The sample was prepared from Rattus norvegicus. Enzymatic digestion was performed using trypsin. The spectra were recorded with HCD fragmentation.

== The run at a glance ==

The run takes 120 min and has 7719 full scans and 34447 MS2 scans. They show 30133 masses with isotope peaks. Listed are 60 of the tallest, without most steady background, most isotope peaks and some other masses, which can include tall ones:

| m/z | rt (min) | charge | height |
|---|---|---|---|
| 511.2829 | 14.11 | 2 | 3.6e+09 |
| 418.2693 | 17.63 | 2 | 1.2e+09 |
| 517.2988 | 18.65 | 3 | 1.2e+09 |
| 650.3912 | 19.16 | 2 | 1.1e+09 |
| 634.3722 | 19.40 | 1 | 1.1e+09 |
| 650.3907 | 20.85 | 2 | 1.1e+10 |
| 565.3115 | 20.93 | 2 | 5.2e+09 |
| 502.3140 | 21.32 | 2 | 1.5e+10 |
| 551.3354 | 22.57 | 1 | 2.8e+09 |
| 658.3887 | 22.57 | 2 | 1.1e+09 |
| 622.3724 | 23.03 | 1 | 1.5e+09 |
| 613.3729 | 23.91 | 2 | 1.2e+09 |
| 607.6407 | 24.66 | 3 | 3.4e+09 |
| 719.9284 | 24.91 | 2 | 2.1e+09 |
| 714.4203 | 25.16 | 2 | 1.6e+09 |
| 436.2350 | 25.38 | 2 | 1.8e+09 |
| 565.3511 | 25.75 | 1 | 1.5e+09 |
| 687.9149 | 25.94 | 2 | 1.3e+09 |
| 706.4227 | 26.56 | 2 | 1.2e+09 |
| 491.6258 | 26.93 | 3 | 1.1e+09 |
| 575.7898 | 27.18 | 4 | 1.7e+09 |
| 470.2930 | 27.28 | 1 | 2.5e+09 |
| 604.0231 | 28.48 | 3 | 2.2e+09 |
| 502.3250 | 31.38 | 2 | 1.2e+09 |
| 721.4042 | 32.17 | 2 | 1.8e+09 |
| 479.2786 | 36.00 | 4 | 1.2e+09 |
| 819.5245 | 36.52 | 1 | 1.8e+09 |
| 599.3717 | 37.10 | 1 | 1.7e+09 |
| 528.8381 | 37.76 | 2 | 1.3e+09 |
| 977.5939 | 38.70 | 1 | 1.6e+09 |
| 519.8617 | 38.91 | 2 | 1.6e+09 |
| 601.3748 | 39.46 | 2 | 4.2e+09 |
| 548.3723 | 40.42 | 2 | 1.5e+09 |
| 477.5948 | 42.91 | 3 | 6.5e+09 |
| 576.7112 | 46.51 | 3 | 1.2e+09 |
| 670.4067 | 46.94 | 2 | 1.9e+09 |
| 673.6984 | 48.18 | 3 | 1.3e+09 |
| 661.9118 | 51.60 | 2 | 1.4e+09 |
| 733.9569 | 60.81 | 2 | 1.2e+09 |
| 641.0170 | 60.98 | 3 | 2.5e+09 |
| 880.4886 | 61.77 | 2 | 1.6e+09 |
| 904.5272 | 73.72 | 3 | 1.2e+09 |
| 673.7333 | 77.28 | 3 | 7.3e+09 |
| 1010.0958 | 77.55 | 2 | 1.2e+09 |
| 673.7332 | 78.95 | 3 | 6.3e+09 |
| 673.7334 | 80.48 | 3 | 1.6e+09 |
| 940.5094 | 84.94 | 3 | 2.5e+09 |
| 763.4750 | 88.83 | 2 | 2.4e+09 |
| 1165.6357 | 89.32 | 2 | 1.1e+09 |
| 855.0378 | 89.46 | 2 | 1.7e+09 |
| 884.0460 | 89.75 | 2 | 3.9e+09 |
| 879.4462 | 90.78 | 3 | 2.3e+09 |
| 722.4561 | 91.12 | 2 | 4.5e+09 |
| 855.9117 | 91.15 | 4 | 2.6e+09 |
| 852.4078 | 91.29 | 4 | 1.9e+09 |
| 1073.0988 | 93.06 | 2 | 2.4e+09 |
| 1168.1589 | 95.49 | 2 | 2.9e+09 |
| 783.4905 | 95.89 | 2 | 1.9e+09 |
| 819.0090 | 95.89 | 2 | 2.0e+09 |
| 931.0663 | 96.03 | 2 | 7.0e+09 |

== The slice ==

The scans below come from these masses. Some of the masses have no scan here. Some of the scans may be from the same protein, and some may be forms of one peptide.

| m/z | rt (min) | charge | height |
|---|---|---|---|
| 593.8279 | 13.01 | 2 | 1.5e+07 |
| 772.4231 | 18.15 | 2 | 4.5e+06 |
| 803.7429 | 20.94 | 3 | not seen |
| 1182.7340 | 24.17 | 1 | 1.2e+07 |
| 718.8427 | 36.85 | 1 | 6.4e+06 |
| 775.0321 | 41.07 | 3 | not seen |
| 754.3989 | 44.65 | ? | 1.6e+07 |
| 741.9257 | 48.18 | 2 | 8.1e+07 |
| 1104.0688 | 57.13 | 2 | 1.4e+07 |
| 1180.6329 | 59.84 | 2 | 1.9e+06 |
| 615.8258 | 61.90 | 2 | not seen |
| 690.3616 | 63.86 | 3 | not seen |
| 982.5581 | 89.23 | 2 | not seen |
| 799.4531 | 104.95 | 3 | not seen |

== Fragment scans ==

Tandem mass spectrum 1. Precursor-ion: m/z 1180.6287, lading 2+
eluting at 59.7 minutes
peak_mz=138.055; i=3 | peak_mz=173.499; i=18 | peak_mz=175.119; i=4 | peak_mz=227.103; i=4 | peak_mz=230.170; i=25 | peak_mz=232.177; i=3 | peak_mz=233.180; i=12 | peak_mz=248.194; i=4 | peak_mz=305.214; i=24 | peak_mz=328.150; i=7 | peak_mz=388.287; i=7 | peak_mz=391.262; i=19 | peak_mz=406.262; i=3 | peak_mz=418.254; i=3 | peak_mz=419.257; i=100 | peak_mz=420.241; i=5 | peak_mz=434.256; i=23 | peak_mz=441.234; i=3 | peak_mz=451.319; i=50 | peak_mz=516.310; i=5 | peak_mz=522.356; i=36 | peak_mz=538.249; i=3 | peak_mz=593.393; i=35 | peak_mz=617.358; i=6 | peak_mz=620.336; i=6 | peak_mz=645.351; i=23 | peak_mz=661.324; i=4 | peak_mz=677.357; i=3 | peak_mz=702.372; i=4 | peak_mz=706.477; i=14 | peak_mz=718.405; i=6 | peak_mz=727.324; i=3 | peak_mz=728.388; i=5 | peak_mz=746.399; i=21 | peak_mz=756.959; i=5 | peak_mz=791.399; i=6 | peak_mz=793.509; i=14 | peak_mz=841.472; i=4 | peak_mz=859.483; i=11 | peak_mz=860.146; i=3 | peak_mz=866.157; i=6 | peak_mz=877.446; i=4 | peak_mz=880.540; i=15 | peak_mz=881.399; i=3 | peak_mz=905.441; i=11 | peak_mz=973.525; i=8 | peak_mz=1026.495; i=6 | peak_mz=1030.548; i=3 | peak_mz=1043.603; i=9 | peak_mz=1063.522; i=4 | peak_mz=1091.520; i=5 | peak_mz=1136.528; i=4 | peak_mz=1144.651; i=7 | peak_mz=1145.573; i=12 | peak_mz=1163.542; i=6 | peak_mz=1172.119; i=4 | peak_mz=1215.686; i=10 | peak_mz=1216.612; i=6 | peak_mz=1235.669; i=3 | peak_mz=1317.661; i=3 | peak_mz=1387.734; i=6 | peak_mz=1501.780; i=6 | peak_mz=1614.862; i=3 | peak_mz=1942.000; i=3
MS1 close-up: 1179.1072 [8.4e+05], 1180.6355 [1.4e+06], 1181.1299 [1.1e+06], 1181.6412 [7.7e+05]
Fragment assignments: 451.319 -> y1+ +K[TMTpro], 522.356 -> y2+ +A, 593.393 -> y3+ +A, 706.477 -> y4+ +L, 793.509 -> y5+ +S, 880.540 -> y6+ +S, 1043.603 -> y7+ +Y, 1144.651 -> y8+ +T, 1215.686 -> y9+ +A, 1387.734 -> y11+ +GD, 1501.780 -> y12+ +N, 1614.862 -> y13+ +L, 1942.000 -> y16+ +PET, 419.257 -> b1+ +[TMTpro]-N, 516.310 -> b2+ +P, 645.351 -> b3+ +E, 746.399 -> b4+ +T, 859.483 -> b5+ +L, 973.525 -> b6+ +N, 1030.548 -> b7+ +G, 1145.573 -> b8+ +D, 1216.612 -> b9+ +A, 1317.661 -> b10+ +T, 728.388 -> b4-H2O+, 841.472 -> b5-H2O+, 391.262 -> a1+, 617.358 -> a3+, 718.405 -> a4+, 1172.119 -> precursor-NH3++, 227.103 -> internal PE, 328.150 -> internal PET, 441.234 -> internal PETL, 305.214 -> intact tag
Proposed peptides:
1. [TMTpro]-NPETLNGDATYSSLAAK[TMTpro] (99%)

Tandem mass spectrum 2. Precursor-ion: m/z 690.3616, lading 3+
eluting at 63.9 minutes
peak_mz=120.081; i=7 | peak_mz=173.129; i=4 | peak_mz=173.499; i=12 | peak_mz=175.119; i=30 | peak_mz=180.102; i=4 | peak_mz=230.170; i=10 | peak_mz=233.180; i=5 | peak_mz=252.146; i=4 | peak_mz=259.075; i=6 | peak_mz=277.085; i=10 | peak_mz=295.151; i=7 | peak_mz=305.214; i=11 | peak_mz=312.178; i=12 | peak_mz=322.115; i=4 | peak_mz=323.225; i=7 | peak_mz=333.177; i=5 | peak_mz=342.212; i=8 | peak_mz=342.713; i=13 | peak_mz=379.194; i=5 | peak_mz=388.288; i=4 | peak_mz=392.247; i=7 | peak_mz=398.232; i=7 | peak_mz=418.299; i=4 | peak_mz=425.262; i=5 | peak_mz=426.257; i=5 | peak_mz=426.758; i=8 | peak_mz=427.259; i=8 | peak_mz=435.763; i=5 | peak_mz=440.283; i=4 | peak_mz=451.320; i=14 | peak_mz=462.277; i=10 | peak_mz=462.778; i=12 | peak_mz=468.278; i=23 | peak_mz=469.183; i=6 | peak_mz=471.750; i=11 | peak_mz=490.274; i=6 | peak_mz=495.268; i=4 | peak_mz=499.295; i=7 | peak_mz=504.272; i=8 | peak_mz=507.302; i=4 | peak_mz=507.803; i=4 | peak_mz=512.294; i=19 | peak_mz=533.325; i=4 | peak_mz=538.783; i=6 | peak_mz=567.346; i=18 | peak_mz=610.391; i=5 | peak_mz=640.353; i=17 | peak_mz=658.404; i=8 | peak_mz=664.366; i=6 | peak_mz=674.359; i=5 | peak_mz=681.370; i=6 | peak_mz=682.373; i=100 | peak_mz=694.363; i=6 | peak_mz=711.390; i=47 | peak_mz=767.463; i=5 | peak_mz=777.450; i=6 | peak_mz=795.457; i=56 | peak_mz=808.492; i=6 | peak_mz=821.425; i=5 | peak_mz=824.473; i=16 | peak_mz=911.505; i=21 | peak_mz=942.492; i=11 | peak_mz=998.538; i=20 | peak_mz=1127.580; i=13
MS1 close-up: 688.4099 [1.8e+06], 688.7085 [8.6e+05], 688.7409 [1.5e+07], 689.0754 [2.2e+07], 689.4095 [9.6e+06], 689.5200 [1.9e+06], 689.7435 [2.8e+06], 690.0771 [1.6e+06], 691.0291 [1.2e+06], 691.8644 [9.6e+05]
Fragment assignments: 175.119 -> y1+ +R, 312.178 -> y2+ +H, 425.262 -> y3+ +I, 512.294 -> y4+ +S, 640.353 -> y5+ +Q, 711.390 -> y6+ +A, 824.473 -> y7+ +I, 911.505 -> y8+ +S, 998.538 -> y9+ +S, 1127.580 -> y10+ +E, 468.278 -> b1+ +[TMTpro]-Y, 567.346 -> b2+ +V, 682.373 -> b3+ +D, 795.457 -> b4+ +L, 942.492 -> b5+ +M[Oxidation], 295.151 -> y2-NH3+, 495.268 -> y4-NH3+, 664.366 -> b3-H2O+, 777.450 -> b4-H2O+, 440.283 -> a1+, 767.463 -> a4+, 259.075 -> internal M[Oxidation]E-H2O, 277.085 -> internal M[Oxidation]E, 305.214 -> intact tag
Proposed peptides:
1. [TMTpro]-YVDLM[Oxidation]ESSIAQSIHR (99%)

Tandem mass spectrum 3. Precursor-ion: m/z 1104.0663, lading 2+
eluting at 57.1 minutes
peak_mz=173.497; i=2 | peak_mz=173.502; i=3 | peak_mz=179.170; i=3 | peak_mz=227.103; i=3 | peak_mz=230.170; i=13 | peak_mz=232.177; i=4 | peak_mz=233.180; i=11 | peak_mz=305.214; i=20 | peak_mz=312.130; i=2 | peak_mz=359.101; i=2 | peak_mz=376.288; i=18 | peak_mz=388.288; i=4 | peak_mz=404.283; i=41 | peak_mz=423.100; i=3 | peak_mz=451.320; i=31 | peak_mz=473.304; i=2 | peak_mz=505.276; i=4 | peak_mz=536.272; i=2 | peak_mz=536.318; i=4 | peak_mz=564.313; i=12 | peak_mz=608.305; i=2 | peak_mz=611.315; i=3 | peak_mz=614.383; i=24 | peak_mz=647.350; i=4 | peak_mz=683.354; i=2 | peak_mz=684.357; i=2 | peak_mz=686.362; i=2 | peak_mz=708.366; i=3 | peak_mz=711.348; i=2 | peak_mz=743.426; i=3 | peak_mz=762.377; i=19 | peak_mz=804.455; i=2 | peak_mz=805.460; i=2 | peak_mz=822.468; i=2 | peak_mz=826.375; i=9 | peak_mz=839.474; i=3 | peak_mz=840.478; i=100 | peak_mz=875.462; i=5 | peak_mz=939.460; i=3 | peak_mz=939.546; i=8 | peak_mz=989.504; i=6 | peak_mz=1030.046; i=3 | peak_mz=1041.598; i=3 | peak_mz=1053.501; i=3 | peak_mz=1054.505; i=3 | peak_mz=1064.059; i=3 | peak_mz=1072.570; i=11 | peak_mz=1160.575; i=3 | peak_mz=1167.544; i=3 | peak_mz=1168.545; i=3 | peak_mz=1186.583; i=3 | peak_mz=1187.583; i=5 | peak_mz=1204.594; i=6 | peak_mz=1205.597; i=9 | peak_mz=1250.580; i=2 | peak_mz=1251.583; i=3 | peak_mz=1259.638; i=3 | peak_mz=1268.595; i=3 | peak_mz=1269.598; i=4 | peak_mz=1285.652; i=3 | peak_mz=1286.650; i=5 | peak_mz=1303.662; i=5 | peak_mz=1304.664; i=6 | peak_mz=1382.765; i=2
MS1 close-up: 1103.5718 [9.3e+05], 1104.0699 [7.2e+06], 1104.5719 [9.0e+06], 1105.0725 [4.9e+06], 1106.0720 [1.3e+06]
Fragment assignments: 451.320 -> y1+ +K[TMTpro], 614.383 -> y2+ +Y, 743.426 -> y3+ +E, 840.478 -> y4+ +P, 939.546 -> y5+ +V, 404.283 -> b1+ +[TMTpro]-V, 564.313 -> b2+ +C[Carbamidomethyl], 711.348 -> b3+ +M[Oxidation], 826.375 -> b4+ +D, 939.460 -> b5+ +L, 1053.501 -> b6+ +N, 1167.544 -> b7+ +N, 1268.595 -> b8+ +T, 822.468 -> y4-H2O+, 647.350 -> b3-CH4SO+, 762.377 -> b4-CH4SO+, 875.462 -> b5-CH4SO+, 989.504 -> b6-CH4SO+, 1204.594 -> b8-CH4SO+, 1250.580 -> b8-H2O+, 1303.662 -> b9-CH4SO+, 376.288 -> a1+, 536.318 -> a2+, 683.354 -> a3+, 227.103 -> internal PE, 423.100 -> internal C[Carbamidomethyl]M[Oxidation]D, 305.214 -> intact tag, 1054.505 -> b6+ iso1, 1168.545 -> b7+ iso1, 1205.597 -> b8-CH4SO+ iso1, 1251.583 -> b8-H2O+ iso1, 1269.598 -> b8+ iso1, 1304.664 -> b9-CH4SO+ iso1
Proposed peptides:
1. [TMTpro]-VC[Carbamidomethyl]M[Oxidation]DLNNTVPEYK[TMTpro] (99%)

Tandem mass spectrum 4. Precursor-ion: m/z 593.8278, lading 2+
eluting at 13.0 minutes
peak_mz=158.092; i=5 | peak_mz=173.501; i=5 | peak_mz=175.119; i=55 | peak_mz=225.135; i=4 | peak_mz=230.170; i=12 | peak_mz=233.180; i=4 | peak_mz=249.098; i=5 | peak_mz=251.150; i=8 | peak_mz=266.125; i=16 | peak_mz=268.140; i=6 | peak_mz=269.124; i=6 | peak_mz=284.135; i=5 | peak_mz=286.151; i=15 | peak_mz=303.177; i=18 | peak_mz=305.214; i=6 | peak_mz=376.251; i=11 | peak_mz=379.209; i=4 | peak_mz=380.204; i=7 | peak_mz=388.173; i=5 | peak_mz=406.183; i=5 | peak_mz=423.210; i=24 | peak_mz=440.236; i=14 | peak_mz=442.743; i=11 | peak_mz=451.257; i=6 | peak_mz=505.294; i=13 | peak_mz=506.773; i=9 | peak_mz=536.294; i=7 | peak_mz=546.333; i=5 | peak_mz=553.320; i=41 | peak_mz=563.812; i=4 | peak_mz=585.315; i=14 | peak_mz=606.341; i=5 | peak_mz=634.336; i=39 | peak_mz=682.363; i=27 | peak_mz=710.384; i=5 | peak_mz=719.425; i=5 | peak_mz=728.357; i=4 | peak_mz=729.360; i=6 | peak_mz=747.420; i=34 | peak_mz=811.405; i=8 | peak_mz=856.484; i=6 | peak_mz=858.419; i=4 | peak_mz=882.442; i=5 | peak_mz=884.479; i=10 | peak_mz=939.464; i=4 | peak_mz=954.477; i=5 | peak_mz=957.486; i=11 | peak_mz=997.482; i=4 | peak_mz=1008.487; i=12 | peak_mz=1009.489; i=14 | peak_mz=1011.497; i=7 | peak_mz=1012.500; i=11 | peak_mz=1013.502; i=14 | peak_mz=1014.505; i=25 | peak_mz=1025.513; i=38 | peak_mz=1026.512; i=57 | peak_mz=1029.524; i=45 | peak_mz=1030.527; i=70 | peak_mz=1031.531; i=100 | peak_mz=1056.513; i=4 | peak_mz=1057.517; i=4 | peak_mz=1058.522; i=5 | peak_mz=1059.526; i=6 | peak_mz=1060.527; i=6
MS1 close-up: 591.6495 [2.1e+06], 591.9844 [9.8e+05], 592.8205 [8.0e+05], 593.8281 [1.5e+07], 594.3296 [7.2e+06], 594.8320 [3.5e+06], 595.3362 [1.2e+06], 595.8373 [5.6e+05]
Fragment assignments: 175.119 -> y1+ +R, 303.177 -> y2+ +Q, 440.236 -> y3+ +H, 553.320 -> y4+ +L, 682.363 -> y5+ +E, 811.405 -> y6+ +E, 376.251 -> b1+ +[TMTpro]-A, 505.294 -> b2+ +E, 634.336 -> b3+ +E, 747.420 -> b4+ +L, 884.479 -> b5+ +H, 442.743 -> b5++, 506.773 -> b6++ +Q, 158.092 -> y1-NH3+, 286.151 -> y2-NH3+, 423.210 -> y3-NH3+, 536.294 -> y4-NH3+, 606.341 -> a3+, 719.425 -> a4+, 856.484 -> a5+, 585.315 -> precursor-NH3++, 379.209 -> internal LHQ, 305.214 -> intact tag
Proposed peptides:
1. [TMTpro]-AEELHQR (99%)

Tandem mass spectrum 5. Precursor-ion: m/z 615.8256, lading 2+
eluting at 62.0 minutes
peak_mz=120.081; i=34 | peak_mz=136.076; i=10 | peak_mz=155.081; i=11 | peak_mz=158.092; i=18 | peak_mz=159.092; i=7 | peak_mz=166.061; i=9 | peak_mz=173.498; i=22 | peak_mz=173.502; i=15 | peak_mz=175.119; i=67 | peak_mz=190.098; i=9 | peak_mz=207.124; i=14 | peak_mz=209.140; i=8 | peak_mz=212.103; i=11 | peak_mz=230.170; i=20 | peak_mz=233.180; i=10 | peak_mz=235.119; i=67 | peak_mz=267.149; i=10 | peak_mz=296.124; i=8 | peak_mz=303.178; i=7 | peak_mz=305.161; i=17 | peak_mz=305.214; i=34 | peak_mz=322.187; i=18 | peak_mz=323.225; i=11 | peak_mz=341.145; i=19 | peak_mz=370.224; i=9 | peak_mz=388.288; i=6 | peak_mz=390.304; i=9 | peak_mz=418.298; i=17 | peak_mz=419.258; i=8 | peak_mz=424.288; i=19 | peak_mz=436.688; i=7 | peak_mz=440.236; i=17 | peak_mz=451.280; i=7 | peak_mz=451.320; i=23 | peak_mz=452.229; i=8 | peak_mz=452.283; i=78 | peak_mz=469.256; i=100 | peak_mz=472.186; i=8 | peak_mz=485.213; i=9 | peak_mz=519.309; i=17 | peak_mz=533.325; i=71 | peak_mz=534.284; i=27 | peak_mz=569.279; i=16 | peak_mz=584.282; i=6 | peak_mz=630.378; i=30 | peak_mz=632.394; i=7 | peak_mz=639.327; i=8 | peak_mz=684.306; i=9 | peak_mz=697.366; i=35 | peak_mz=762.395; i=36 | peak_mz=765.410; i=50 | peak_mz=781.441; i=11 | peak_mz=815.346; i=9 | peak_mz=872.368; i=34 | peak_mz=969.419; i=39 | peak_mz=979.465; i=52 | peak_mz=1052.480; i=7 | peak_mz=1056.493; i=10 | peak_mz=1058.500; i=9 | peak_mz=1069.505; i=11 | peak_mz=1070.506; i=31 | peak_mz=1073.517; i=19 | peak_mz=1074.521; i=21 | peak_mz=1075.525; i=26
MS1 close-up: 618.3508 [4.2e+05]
Fragment assignments: 175.119 -> y1+ +R, 322.187 -> y2+ +F, 469.256 -> y3+ +F, 584.282 -> y4+ +D, 697.366 -> y5+ +I, 419.258 -> b1+ +[TMTpro]-N, 534.284 -> b2+ +D, 762.395 -> b4+ +ID, 158.092 -> y1-NH3+, 305.161 -> y2-NH3+, 452.229 -> y3-NH3+, 120.081 -> imm(F), 305.214 -> intact tag
Proposed peptides:
1. [TMTpro]-NDIDFFR (99%)

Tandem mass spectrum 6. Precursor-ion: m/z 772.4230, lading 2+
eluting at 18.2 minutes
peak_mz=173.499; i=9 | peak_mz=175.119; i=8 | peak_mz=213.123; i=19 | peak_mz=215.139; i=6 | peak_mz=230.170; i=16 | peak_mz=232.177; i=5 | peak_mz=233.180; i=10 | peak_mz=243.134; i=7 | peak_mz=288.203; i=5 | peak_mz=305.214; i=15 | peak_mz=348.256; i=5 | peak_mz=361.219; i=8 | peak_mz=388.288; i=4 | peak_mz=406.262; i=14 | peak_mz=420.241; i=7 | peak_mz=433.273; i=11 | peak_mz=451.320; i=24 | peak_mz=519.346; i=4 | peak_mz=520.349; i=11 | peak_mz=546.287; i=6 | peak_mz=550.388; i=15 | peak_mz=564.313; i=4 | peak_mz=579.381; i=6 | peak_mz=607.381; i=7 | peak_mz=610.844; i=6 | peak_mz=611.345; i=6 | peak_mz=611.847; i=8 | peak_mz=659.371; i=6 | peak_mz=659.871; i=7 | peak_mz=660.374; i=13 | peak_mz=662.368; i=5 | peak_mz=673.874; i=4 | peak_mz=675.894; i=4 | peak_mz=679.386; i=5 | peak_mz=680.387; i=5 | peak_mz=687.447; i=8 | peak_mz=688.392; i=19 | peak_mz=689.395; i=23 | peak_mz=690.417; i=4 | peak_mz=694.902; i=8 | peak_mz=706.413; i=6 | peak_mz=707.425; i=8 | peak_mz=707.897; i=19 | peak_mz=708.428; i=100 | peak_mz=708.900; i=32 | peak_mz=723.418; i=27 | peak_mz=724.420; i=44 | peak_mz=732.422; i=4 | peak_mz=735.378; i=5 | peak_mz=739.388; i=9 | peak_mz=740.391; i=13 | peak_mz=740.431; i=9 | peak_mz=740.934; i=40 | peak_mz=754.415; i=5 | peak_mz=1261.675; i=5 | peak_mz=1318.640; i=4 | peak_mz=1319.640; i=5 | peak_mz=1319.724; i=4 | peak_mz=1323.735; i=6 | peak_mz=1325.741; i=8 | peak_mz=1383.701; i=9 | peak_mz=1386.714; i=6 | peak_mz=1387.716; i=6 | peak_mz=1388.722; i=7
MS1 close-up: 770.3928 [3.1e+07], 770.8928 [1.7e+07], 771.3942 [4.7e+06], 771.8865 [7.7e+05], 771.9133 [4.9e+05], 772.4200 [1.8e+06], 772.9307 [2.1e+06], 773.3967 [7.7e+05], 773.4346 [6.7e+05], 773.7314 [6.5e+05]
Fragment assignments: 451.320 -> y1+ +K[TMTpro], 579.381 -> y2+ +Q, 708.428 -> y3+ +E, 433.273 -> b1+ +[TMTpro]-Q, 564.313 -> b2+ +M, 735.378 -> b4+ +GN, 690.417 -> y3-H2O+, 305.214 -> intact tag
Proposed peptides:
1. [TMTpro]-QMGNTEQK[TMTpro] (95%)

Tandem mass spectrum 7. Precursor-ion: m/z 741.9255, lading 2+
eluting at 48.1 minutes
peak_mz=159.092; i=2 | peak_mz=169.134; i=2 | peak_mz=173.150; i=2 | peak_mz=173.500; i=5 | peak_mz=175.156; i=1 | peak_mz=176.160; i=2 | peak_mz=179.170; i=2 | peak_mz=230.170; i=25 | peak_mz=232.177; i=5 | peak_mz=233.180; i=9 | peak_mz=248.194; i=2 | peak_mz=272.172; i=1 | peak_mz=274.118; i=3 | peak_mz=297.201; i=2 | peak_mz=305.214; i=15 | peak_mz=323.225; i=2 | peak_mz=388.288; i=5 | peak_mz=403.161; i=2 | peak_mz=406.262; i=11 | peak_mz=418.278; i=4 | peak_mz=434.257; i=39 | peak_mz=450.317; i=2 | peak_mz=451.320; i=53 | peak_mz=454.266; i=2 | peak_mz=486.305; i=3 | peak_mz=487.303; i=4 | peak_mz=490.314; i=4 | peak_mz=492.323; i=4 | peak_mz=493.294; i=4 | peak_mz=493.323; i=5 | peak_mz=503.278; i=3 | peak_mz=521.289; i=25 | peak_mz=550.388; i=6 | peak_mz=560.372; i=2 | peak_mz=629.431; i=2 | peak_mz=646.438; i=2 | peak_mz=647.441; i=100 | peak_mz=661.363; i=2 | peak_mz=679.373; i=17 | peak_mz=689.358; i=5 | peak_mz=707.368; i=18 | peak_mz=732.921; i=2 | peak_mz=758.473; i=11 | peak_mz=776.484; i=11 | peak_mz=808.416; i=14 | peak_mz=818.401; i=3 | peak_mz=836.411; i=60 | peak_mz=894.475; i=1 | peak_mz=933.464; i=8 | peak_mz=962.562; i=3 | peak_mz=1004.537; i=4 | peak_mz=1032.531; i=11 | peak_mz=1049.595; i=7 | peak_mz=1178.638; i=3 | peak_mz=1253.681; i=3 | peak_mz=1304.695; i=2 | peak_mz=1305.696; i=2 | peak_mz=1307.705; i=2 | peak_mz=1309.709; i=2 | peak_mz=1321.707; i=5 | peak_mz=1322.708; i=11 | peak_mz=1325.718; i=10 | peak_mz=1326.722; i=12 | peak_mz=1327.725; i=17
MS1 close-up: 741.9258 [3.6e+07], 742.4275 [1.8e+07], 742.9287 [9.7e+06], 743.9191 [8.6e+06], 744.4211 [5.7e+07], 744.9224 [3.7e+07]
Fragment assignments: 451.320 -> y1+ +K[TMTpro], 550.388 -> y2+ +V, 647.441 -> y3+ +P, 776.484 -> y4+ +E, 962.562 -> y5+ +W, 1049.595 -> y6+ +S, 434.257 -> b1+ +[TMTpro]-E, 521.289 -> b2+ +S, 707.368 -> b3+ +W, 836.411 -> b4+ +E, 933.464 -> b5+ +P, 1032.531 -> b6+ +V, 629.431 -> y3-H2O+, 758.473 -> y4-H2O+, 503.278 -> b2-H2O+, 689.358 -> b3-H2O+, 818.401 -> b4-H2O+, 406.262 -> a1+, 493.294 -> a2+, 679.373 -> a3+, 808.416 -> a4+, 1004.537 -> a6+, 732.921 -> precursor-H2O++, 274.118 -> internal SW, 403.161 -> internal SWE, 159.092 -> imm(W), 305.214 -> intact tag
Proposed peptides:
1. [TMTpro]-ESWEPVK[TMTpro] (99%)

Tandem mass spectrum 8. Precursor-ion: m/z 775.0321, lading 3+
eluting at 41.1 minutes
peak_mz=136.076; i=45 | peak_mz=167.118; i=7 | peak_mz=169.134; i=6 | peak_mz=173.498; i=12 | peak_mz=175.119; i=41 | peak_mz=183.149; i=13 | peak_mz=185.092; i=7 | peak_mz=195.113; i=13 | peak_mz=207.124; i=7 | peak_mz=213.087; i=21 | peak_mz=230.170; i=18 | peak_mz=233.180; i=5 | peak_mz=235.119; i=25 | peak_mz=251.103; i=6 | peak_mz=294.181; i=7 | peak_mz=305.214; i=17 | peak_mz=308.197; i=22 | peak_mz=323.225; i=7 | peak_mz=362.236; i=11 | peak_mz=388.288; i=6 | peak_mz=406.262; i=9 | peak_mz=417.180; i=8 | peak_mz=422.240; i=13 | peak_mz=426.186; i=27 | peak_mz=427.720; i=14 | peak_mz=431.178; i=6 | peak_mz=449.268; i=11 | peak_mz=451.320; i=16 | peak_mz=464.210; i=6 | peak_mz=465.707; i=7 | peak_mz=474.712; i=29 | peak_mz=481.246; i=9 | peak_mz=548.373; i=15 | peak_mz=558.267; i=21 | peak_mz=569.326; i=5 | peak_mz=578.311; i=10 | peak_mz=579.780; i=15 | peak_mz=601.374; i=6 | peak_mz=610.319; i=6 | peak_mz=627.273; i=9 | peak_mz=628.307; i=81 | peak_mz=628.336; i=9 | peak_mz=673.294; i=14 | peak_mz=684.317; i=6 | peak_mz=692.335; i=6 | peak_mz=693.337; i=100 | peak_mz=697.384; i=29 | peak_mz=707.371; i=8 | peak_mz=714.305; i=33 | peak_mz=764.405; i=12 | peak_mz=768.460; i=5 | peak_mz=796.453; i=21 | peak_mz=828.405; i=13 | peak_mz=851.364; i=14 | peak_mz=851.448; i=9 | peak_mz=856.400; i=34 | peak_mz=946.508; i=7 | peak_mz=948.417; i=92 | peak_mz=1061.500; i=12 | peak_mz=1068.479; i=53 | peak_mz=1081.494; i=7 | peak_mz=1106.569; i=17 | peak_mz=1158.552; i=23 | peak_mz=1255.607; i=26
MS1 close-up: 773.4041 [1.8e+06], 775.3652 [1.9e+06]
Fragment assignments: 175.119 -> y1+ +R, 464.210 -> y4+ +SSD, 627.273 -> y5+ +Y, 714.305 -> y6+ +S, 851.364 -> y7+ +H, 426.186 -> y7++, 948.417 -> y8+ +P, 474.712 -> y8++, 1061.500 -> y9+ +L, 1158.552 -> y10+ +P, 579.780 -> y10++, 1255.607 -> y11+ +P, 628.307 -> y11++, 362.236 -> b1+ +[TMTpro]-G, 449.268 -> b2+ +S, 578.311 -> b3+ +E, 693.337 -> b4+ +D, 856.400 -> b5+ +Y, 1068.479 -> b7+ +PD, 417.180 -> y7-H2O++, 465.707 -> y8-H2O++, 828.405 -> a5+, 167.118 -> internal PP-CO, 185.092 -> internal PD-CO, 195.113 -> internal PP, 207.124 -> internal PH-CO, 213.087 -> internal PD, 235.119 -> internal PH, 251.103 -> internal SY, 308.197 -> internal PPL, 136.076 -> imm(Y), 305.214 -> intact tag
Proposed peptides:
1. [TMTpro]-GSEDYPDPPLPHSYSSDR (99%)
Further peaks fit a co-eluting peptide: [TMTpro]-TYQVPPVQPASPGSHNALR (3+), giving 569.326 -> b2+, 697.384 -> b3+, 796.453 -> b4+, 851.448 -> y8+, 1106.569 -> y11+

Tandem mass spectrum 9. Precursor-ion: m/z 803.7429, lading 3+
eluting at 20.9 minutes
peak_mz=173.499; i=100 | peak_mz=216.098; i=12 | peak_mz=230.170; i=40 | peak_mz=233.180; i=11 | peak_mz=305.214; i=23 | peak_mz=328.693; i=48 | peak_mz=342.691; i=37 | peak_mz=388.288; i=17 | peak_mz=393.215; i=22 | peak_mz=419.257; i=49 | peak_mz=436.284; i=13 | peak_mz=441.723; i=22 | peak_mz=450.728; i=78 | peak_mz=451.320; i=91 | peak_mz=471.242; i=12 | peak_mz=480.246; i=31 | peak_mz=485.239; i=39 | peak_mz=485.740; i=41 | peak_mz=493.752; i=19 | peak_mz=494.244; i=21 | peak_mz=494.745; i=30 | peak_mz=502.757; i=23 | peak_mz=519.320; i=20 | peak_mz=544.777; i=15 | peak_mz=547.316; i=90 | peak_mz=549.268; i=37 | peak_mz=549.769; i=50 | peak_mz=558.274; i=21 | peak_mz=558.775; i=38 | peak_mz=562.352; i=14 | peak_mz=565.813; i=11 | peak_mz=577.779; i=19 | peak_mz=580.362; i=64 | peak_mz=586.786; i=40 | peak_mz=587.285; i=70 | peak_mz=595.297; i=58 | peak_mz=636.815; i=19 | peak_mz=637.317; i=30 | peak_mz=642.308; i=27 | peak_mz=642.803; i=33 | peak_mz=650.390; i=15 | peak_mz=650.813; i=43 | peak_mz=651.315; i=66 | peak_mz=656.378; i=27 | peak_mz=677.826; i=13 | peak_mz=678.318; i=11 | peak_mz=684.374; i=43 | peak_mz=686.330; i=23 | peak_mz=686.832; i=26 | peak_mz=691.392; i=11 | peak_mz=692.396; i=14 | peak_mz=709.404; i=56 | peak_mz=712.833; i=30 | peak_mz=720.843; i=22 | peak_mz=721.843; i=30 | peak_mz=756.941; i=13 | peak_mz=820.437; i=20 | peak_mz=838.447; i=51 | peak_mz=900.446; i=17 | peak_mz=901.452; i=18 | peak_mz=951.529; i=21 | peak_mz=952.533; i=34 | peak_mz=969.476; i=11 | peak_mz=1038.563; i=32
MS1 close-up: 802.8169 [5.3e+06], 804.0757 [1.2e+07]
Fragment assignments: 451.320 -> y1+ +K[TMTpro], 580.362 -> y2+ +E, 709.404 -> y3+ +E, 838.447 -> y4+ +E, 951.529 -> y5+ +L, 1038.563 -> y6+ +S, 419.257 -> b1+ +[TMTpro]-N, 547.316 -> b2+ +Q, 684.374 -> b3+ +H, 342.691 -> b3++, 393.215 -> b4++ +T, 900.446 -> b5+ +D, 450.728 -> b5++, 494.244 -> b6++ +S, 558.274 -> b7++ +Q, 586.786 -> b8++ +G, 650.813 -> b9++ +Q, 686.330 -> b10++ +A, 562.352 -> y2-H2O+, 691.392 -> y3-H2O+, 820.437 -> y4-H2O+, 441.723 -> b5-H2O++, 969.476 -> b6-H2O+, 485.239 -> b6-H2O++, 549.268 -> b7-H2O++, 577.779 -> b8-H2O++, 720.843 -> b11-H2O++, 519.320 -> a2+, 656.378 -> a3+, 216.098 -> internal SQ, 305.214 -> intact tag, 485.740 -> b6-H2O++ iso1, 549.769 -> b7-H2O++ iso1, 651.315 -> b9++ iso1, 686.832 -> b10++ iso1, 901.452 -> b5+ iso1
Proposed peptides:
1. [TMTpro]-NQHTDSQGQASLEEEK[TMTpro] (99%)

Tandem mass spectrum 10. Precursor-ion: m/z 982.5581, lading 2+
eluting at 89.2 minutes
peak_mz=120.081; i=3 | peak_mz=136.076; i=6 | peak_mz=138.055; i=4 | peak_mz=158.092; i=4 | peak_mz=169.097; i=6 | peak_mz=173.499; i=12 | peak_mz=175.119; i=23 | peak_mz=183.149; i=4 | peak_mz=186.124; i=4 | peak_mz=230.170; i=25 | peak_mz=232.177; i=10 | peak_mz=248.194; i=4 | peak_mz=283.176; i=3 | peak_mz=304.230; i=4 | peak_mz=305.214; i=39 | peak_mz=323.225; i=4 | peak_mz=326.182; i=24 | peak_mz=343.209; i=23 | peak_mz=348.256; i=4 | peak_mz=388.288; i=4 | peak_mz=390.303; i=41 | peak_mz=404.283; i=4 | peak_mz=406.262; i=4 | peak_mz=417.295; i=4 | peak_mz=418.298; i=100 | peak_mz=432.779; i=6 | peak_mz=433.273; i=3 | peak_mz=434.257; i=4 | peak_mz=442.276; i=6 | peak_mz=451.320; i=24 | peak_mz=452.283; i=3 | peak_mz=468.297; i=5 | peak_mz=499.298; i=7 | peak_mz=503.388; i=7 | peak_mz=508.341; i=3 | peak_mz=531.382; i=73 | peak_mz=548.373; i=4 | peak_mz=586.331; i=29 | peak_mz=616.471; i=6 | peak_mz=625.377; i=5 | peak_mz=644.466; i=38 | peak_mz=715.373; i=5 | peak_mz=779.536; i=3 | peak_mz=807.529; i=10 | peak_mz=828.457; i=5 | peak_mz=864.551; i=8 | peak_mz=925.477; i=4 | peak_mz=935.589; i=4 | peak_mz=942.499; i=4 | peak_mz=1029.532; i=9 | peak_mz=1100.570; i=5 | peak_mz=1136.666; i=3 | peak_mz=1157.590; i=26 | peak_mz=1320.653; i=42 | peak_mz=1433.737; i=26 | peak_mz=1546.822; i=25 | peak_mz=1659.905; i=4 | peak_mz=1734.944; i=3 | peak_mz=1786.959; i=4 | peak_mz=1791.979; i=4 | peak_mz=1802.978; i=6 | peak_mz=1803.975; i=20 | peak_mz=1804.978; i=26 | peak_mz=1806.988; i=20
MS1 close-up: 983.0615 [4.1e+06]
Fragment assignments: 175.119 -> y1+ +R, 343.209 -> y3+ +PA, 442.276 -> y4+ +V, 499.298 -> y5+ +G, 586.331 -> y6+ +S, 715.373 -> y7+ +E, 828.457 -> y8+ +L, 942.499 -> y9+ +N, 1029.532 -> y10+ +S, 1100.570 -> y11+ +A, 1157.590 -> y12+ +G, 1320.653 -> y13+ +Y, 1433.737 -> y14+ +I, 1546.822 -> y15+ +L, 418.298 -> b1+ +[TMTpro]-L, 531.382 -> b2+ +L, 644.466 -> b3+ +I, 807.529 -> b4+ +Y, 864.551 -> b5+ +G, 935.589 -> b6+ +A, 1136.666 -> b8+ +SN, 158.092 -> y1-NH3+, 326.182 -> y3-NH3+, 925.477 -> y9-NH3+, 390.303 -> a1+, 503.388 -> a2+, 616.471 -> a3+, 779.536 -> a4+, 169.097 -> internal PA, 136.076 -> imm(Y), 305.214 -> intact tag
Proposed peptides:
1. [TMTpro]-LLIYGASNLESGVPAR (99%)

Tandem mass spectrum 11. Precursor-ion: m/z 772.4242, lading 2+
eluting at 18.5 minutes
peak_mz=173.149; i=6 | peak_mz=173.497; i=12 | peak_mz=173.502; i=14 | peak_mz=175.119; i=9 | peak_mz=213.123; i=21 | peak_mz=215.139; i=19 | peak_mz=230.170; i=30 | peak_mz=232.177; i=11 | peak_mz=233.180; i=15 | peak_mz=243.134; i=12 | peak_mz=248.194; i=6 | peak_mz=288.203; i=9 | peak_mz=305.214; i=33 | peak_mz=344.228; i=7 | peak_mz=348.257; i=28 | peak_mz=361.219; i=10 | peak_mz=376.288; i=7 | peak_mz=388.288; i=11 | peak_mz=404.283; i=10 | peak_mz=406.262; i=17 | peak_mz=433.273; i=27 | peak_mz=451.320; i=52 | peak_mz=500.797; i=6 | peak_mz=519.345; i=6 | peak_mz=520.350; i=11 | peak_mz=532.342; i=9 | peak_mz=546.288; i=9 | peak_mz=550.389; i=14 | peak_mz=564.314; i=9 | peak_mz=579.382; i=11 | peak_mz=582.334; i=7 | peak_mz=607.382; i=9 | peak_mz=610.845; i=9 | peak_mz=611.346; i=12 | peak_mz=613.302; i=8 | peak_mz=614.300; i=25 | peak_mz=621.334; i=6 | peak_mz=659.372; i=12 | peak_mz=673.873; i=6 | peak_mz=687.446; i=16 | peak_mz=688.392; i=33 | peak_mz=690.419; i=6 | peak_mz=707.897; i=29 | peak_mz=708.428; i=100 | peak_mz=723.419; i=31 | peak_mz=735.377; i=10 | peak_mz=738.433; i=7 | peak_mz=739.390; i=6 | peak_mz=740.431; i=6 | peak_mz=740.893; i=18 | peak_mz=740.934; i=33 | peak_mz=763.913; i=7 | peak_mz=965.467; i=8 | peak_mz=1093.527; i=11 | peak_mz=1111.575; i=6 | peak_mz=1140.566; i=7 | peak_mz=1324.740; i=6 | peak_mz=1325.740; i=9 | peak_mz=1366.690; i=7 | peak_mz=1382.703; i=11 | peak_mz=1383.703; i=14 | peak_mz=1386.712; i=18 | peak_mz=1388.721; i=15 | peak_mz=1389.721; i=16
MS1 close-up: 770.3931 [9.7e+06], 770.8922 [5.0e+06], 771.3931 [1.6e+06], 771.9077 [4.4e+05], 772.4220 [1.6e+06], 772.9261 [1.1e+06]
The same precursor as scan 6 and at about the same time. The peaks in common include that scan's b1+, b2+, b4+, y1+, y2+ and y3+.
Fragment assignments: 451.320 -> y1+ +K[TMTpro], 579.382 -> y2+ +Q, 708.428 -> y3+ +E, 1111.575 -> y7+, 433.273 -> b1+ +[TMTpro]-Q, 564.314 -> b2+ +M, 621.334 -> b3+ +G, 735.377 -> b4+ +N, 965.467 -> b6+ +TE, 1093.527 -> b7+ +Q, 763.913 -> precursor-NH3++, 305.214 -> intact tag
Proposed peptides:
1. [TMTpro]-QMGNTEQK[TMTpro] (99%)

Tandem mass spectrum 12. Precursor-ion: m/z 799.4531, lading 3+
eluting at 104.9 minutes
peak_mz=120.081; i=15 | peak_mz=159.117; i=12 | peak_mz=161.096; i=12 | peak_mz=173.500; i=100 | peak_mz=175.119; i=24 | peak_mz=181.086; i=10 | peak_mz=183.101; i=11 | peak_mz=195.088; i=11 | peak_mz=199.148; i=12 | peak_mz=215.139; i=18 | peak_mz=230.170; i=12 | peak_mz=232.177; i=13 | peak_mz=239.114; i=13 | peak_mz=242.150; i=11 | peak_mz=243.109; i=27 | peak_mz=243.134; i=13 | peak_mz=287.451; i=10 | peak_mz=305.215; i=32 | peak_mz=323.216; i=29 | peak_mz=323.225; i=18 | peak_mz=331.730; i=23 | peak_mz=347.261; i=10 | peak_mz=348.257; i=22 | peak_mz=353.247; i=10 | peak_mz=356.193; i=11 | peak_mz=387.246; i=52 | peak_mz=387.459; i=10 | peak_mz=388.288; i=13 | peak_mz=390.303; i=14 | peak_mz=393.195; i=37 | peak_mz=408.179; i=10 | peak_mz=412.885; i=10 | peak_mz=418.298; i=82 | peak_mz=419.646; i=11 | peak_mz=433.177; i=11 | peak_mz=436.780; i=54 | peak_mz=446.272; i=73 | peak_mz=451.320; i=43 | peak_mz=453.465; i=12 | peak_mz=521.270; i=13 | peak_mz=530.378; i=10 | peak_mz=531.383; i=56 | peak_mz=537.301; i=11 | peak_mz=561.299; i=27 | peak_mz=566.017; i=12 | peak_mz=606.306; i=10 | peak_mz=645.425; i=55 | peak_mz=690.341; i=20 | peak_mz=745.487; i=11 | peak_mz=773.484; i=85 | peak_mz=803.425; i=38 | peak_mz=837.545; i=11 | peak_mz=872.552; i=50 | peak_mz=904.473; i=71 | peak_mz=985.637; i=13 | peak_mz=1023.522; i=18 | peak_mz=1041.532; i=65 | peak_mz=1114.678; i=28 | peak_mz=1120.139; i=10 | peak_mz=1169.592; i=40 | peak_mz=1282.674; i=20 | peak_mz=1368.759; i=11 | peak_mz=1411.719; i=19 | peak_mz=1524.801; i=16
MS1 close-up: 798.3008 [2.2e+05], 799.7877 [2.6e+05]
Fragment assignments: 175.119 -> y1+ +R, 446.272 -> y4+ +LSA, 561.299 -> y5+ +D, 690.341 -> y6+ +E, 803.425 -> y7+ +L, 904.473 -> y8+ +T, 1041.532 -> y9+ +H, 521.270 -> y9++, 1169.592 -> y10+ +Q, 1282.674 -> y11+ +L, 1411.719 -> y12+ +E, 1524.801 -> y13+ +L, 418.298 -> b1+ +[TMTpro]-L, 531.383 -> b2+ +I, 645.425 -> b3+ +N, 773.484 -> b4+ +Q, 872.552 -> b5+ +V, 985.637 -> b6+ +L, 1114.678 -> b7+ +E, 1023.522 -> y9-H2O+, 390.303 -> a1+, 745.487 -> a4+, 215.139 -> internal TL, 239.114 -> internal HT, 242.150 -> internal LQ, 243.109 -> internal NQ, 243.134 -> internal LE, 356.193 -> internal INQ, 305.215 -> intact tag
Proposed peptides:
1. [TMTpro]-LINQVLELQHTLEDLSAR (99%)

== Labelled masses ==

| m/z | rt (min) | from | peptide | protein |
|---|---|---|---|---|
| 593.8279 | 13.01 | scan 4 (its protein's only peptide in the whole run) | [TMTpro]-AEELHQR | Tbcc (rests on one peptide) |
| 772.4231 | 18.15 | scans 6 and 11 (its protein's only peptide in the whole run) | [TMTpro]-QMGNTEQK[TMTpro] | Pds5b (rests on one peptide) |
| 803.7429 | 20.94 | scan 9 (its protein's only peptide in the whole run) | [TMTpro]-NQHTDSQGQASLEEEK[TMTpro] | Zfyve19 (rests on one peptide) |
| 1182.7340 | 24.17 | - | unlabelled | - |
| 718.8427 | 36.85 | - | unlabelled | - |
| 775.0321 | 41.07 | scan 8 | [TMTpro]-GSEDYPDPPLPHSYSSDR | Sorbs2 |
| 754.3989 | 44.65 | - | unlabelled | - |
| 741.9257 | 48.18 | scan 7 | [TMTpro]-ESWEPVK[TMTpro] | Cadps |
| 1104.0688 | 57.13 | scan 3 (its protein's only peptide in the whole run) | [TMTpro]-VC[Carbamidomethyl]M[Oxidation]DLNNTVPEYK[TMTpro] | Gda (rests on one peptide) |
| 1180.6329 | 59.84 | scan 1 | [TMTpro]-NPETLNGDATYSSLAAK[TMTpro] | Sorbs2 |
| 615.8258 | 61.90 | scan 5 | [TMTpro]-NDIDFFR | Btaf1 |
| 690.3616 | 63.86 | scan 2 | [TMTpro]-YVDLM[Oxidation]ESSIAQSIHR | Cadps |
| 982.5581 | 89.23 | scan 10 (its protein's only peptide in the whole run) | [TMTpro]-LLIYGASNLESGVPAR | Ig-like domain-containing protein (A0ABK0L0G0) (rests on one peptide) |
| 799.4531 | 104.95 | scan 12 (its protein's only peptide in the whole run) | [TMTpro]-LINQVLELQHTLEDLSAR | Scoc (rests on one peptide) |

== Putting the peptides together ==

- Scans 1 and 8: 2 peptides of Sorbin and SH3 domain-containing protein 2 (Sorbs2, O35413). These scans cover residues 52-68 and 1099-1116 of its 1196 residues.
- Scans 2 and 7: 2 peptides of Calcium dependent secretion activator (Cadps, A0A8I6B2G7). These scans cover residues 1005-1019 and 1024-1030 of its 1374 residues.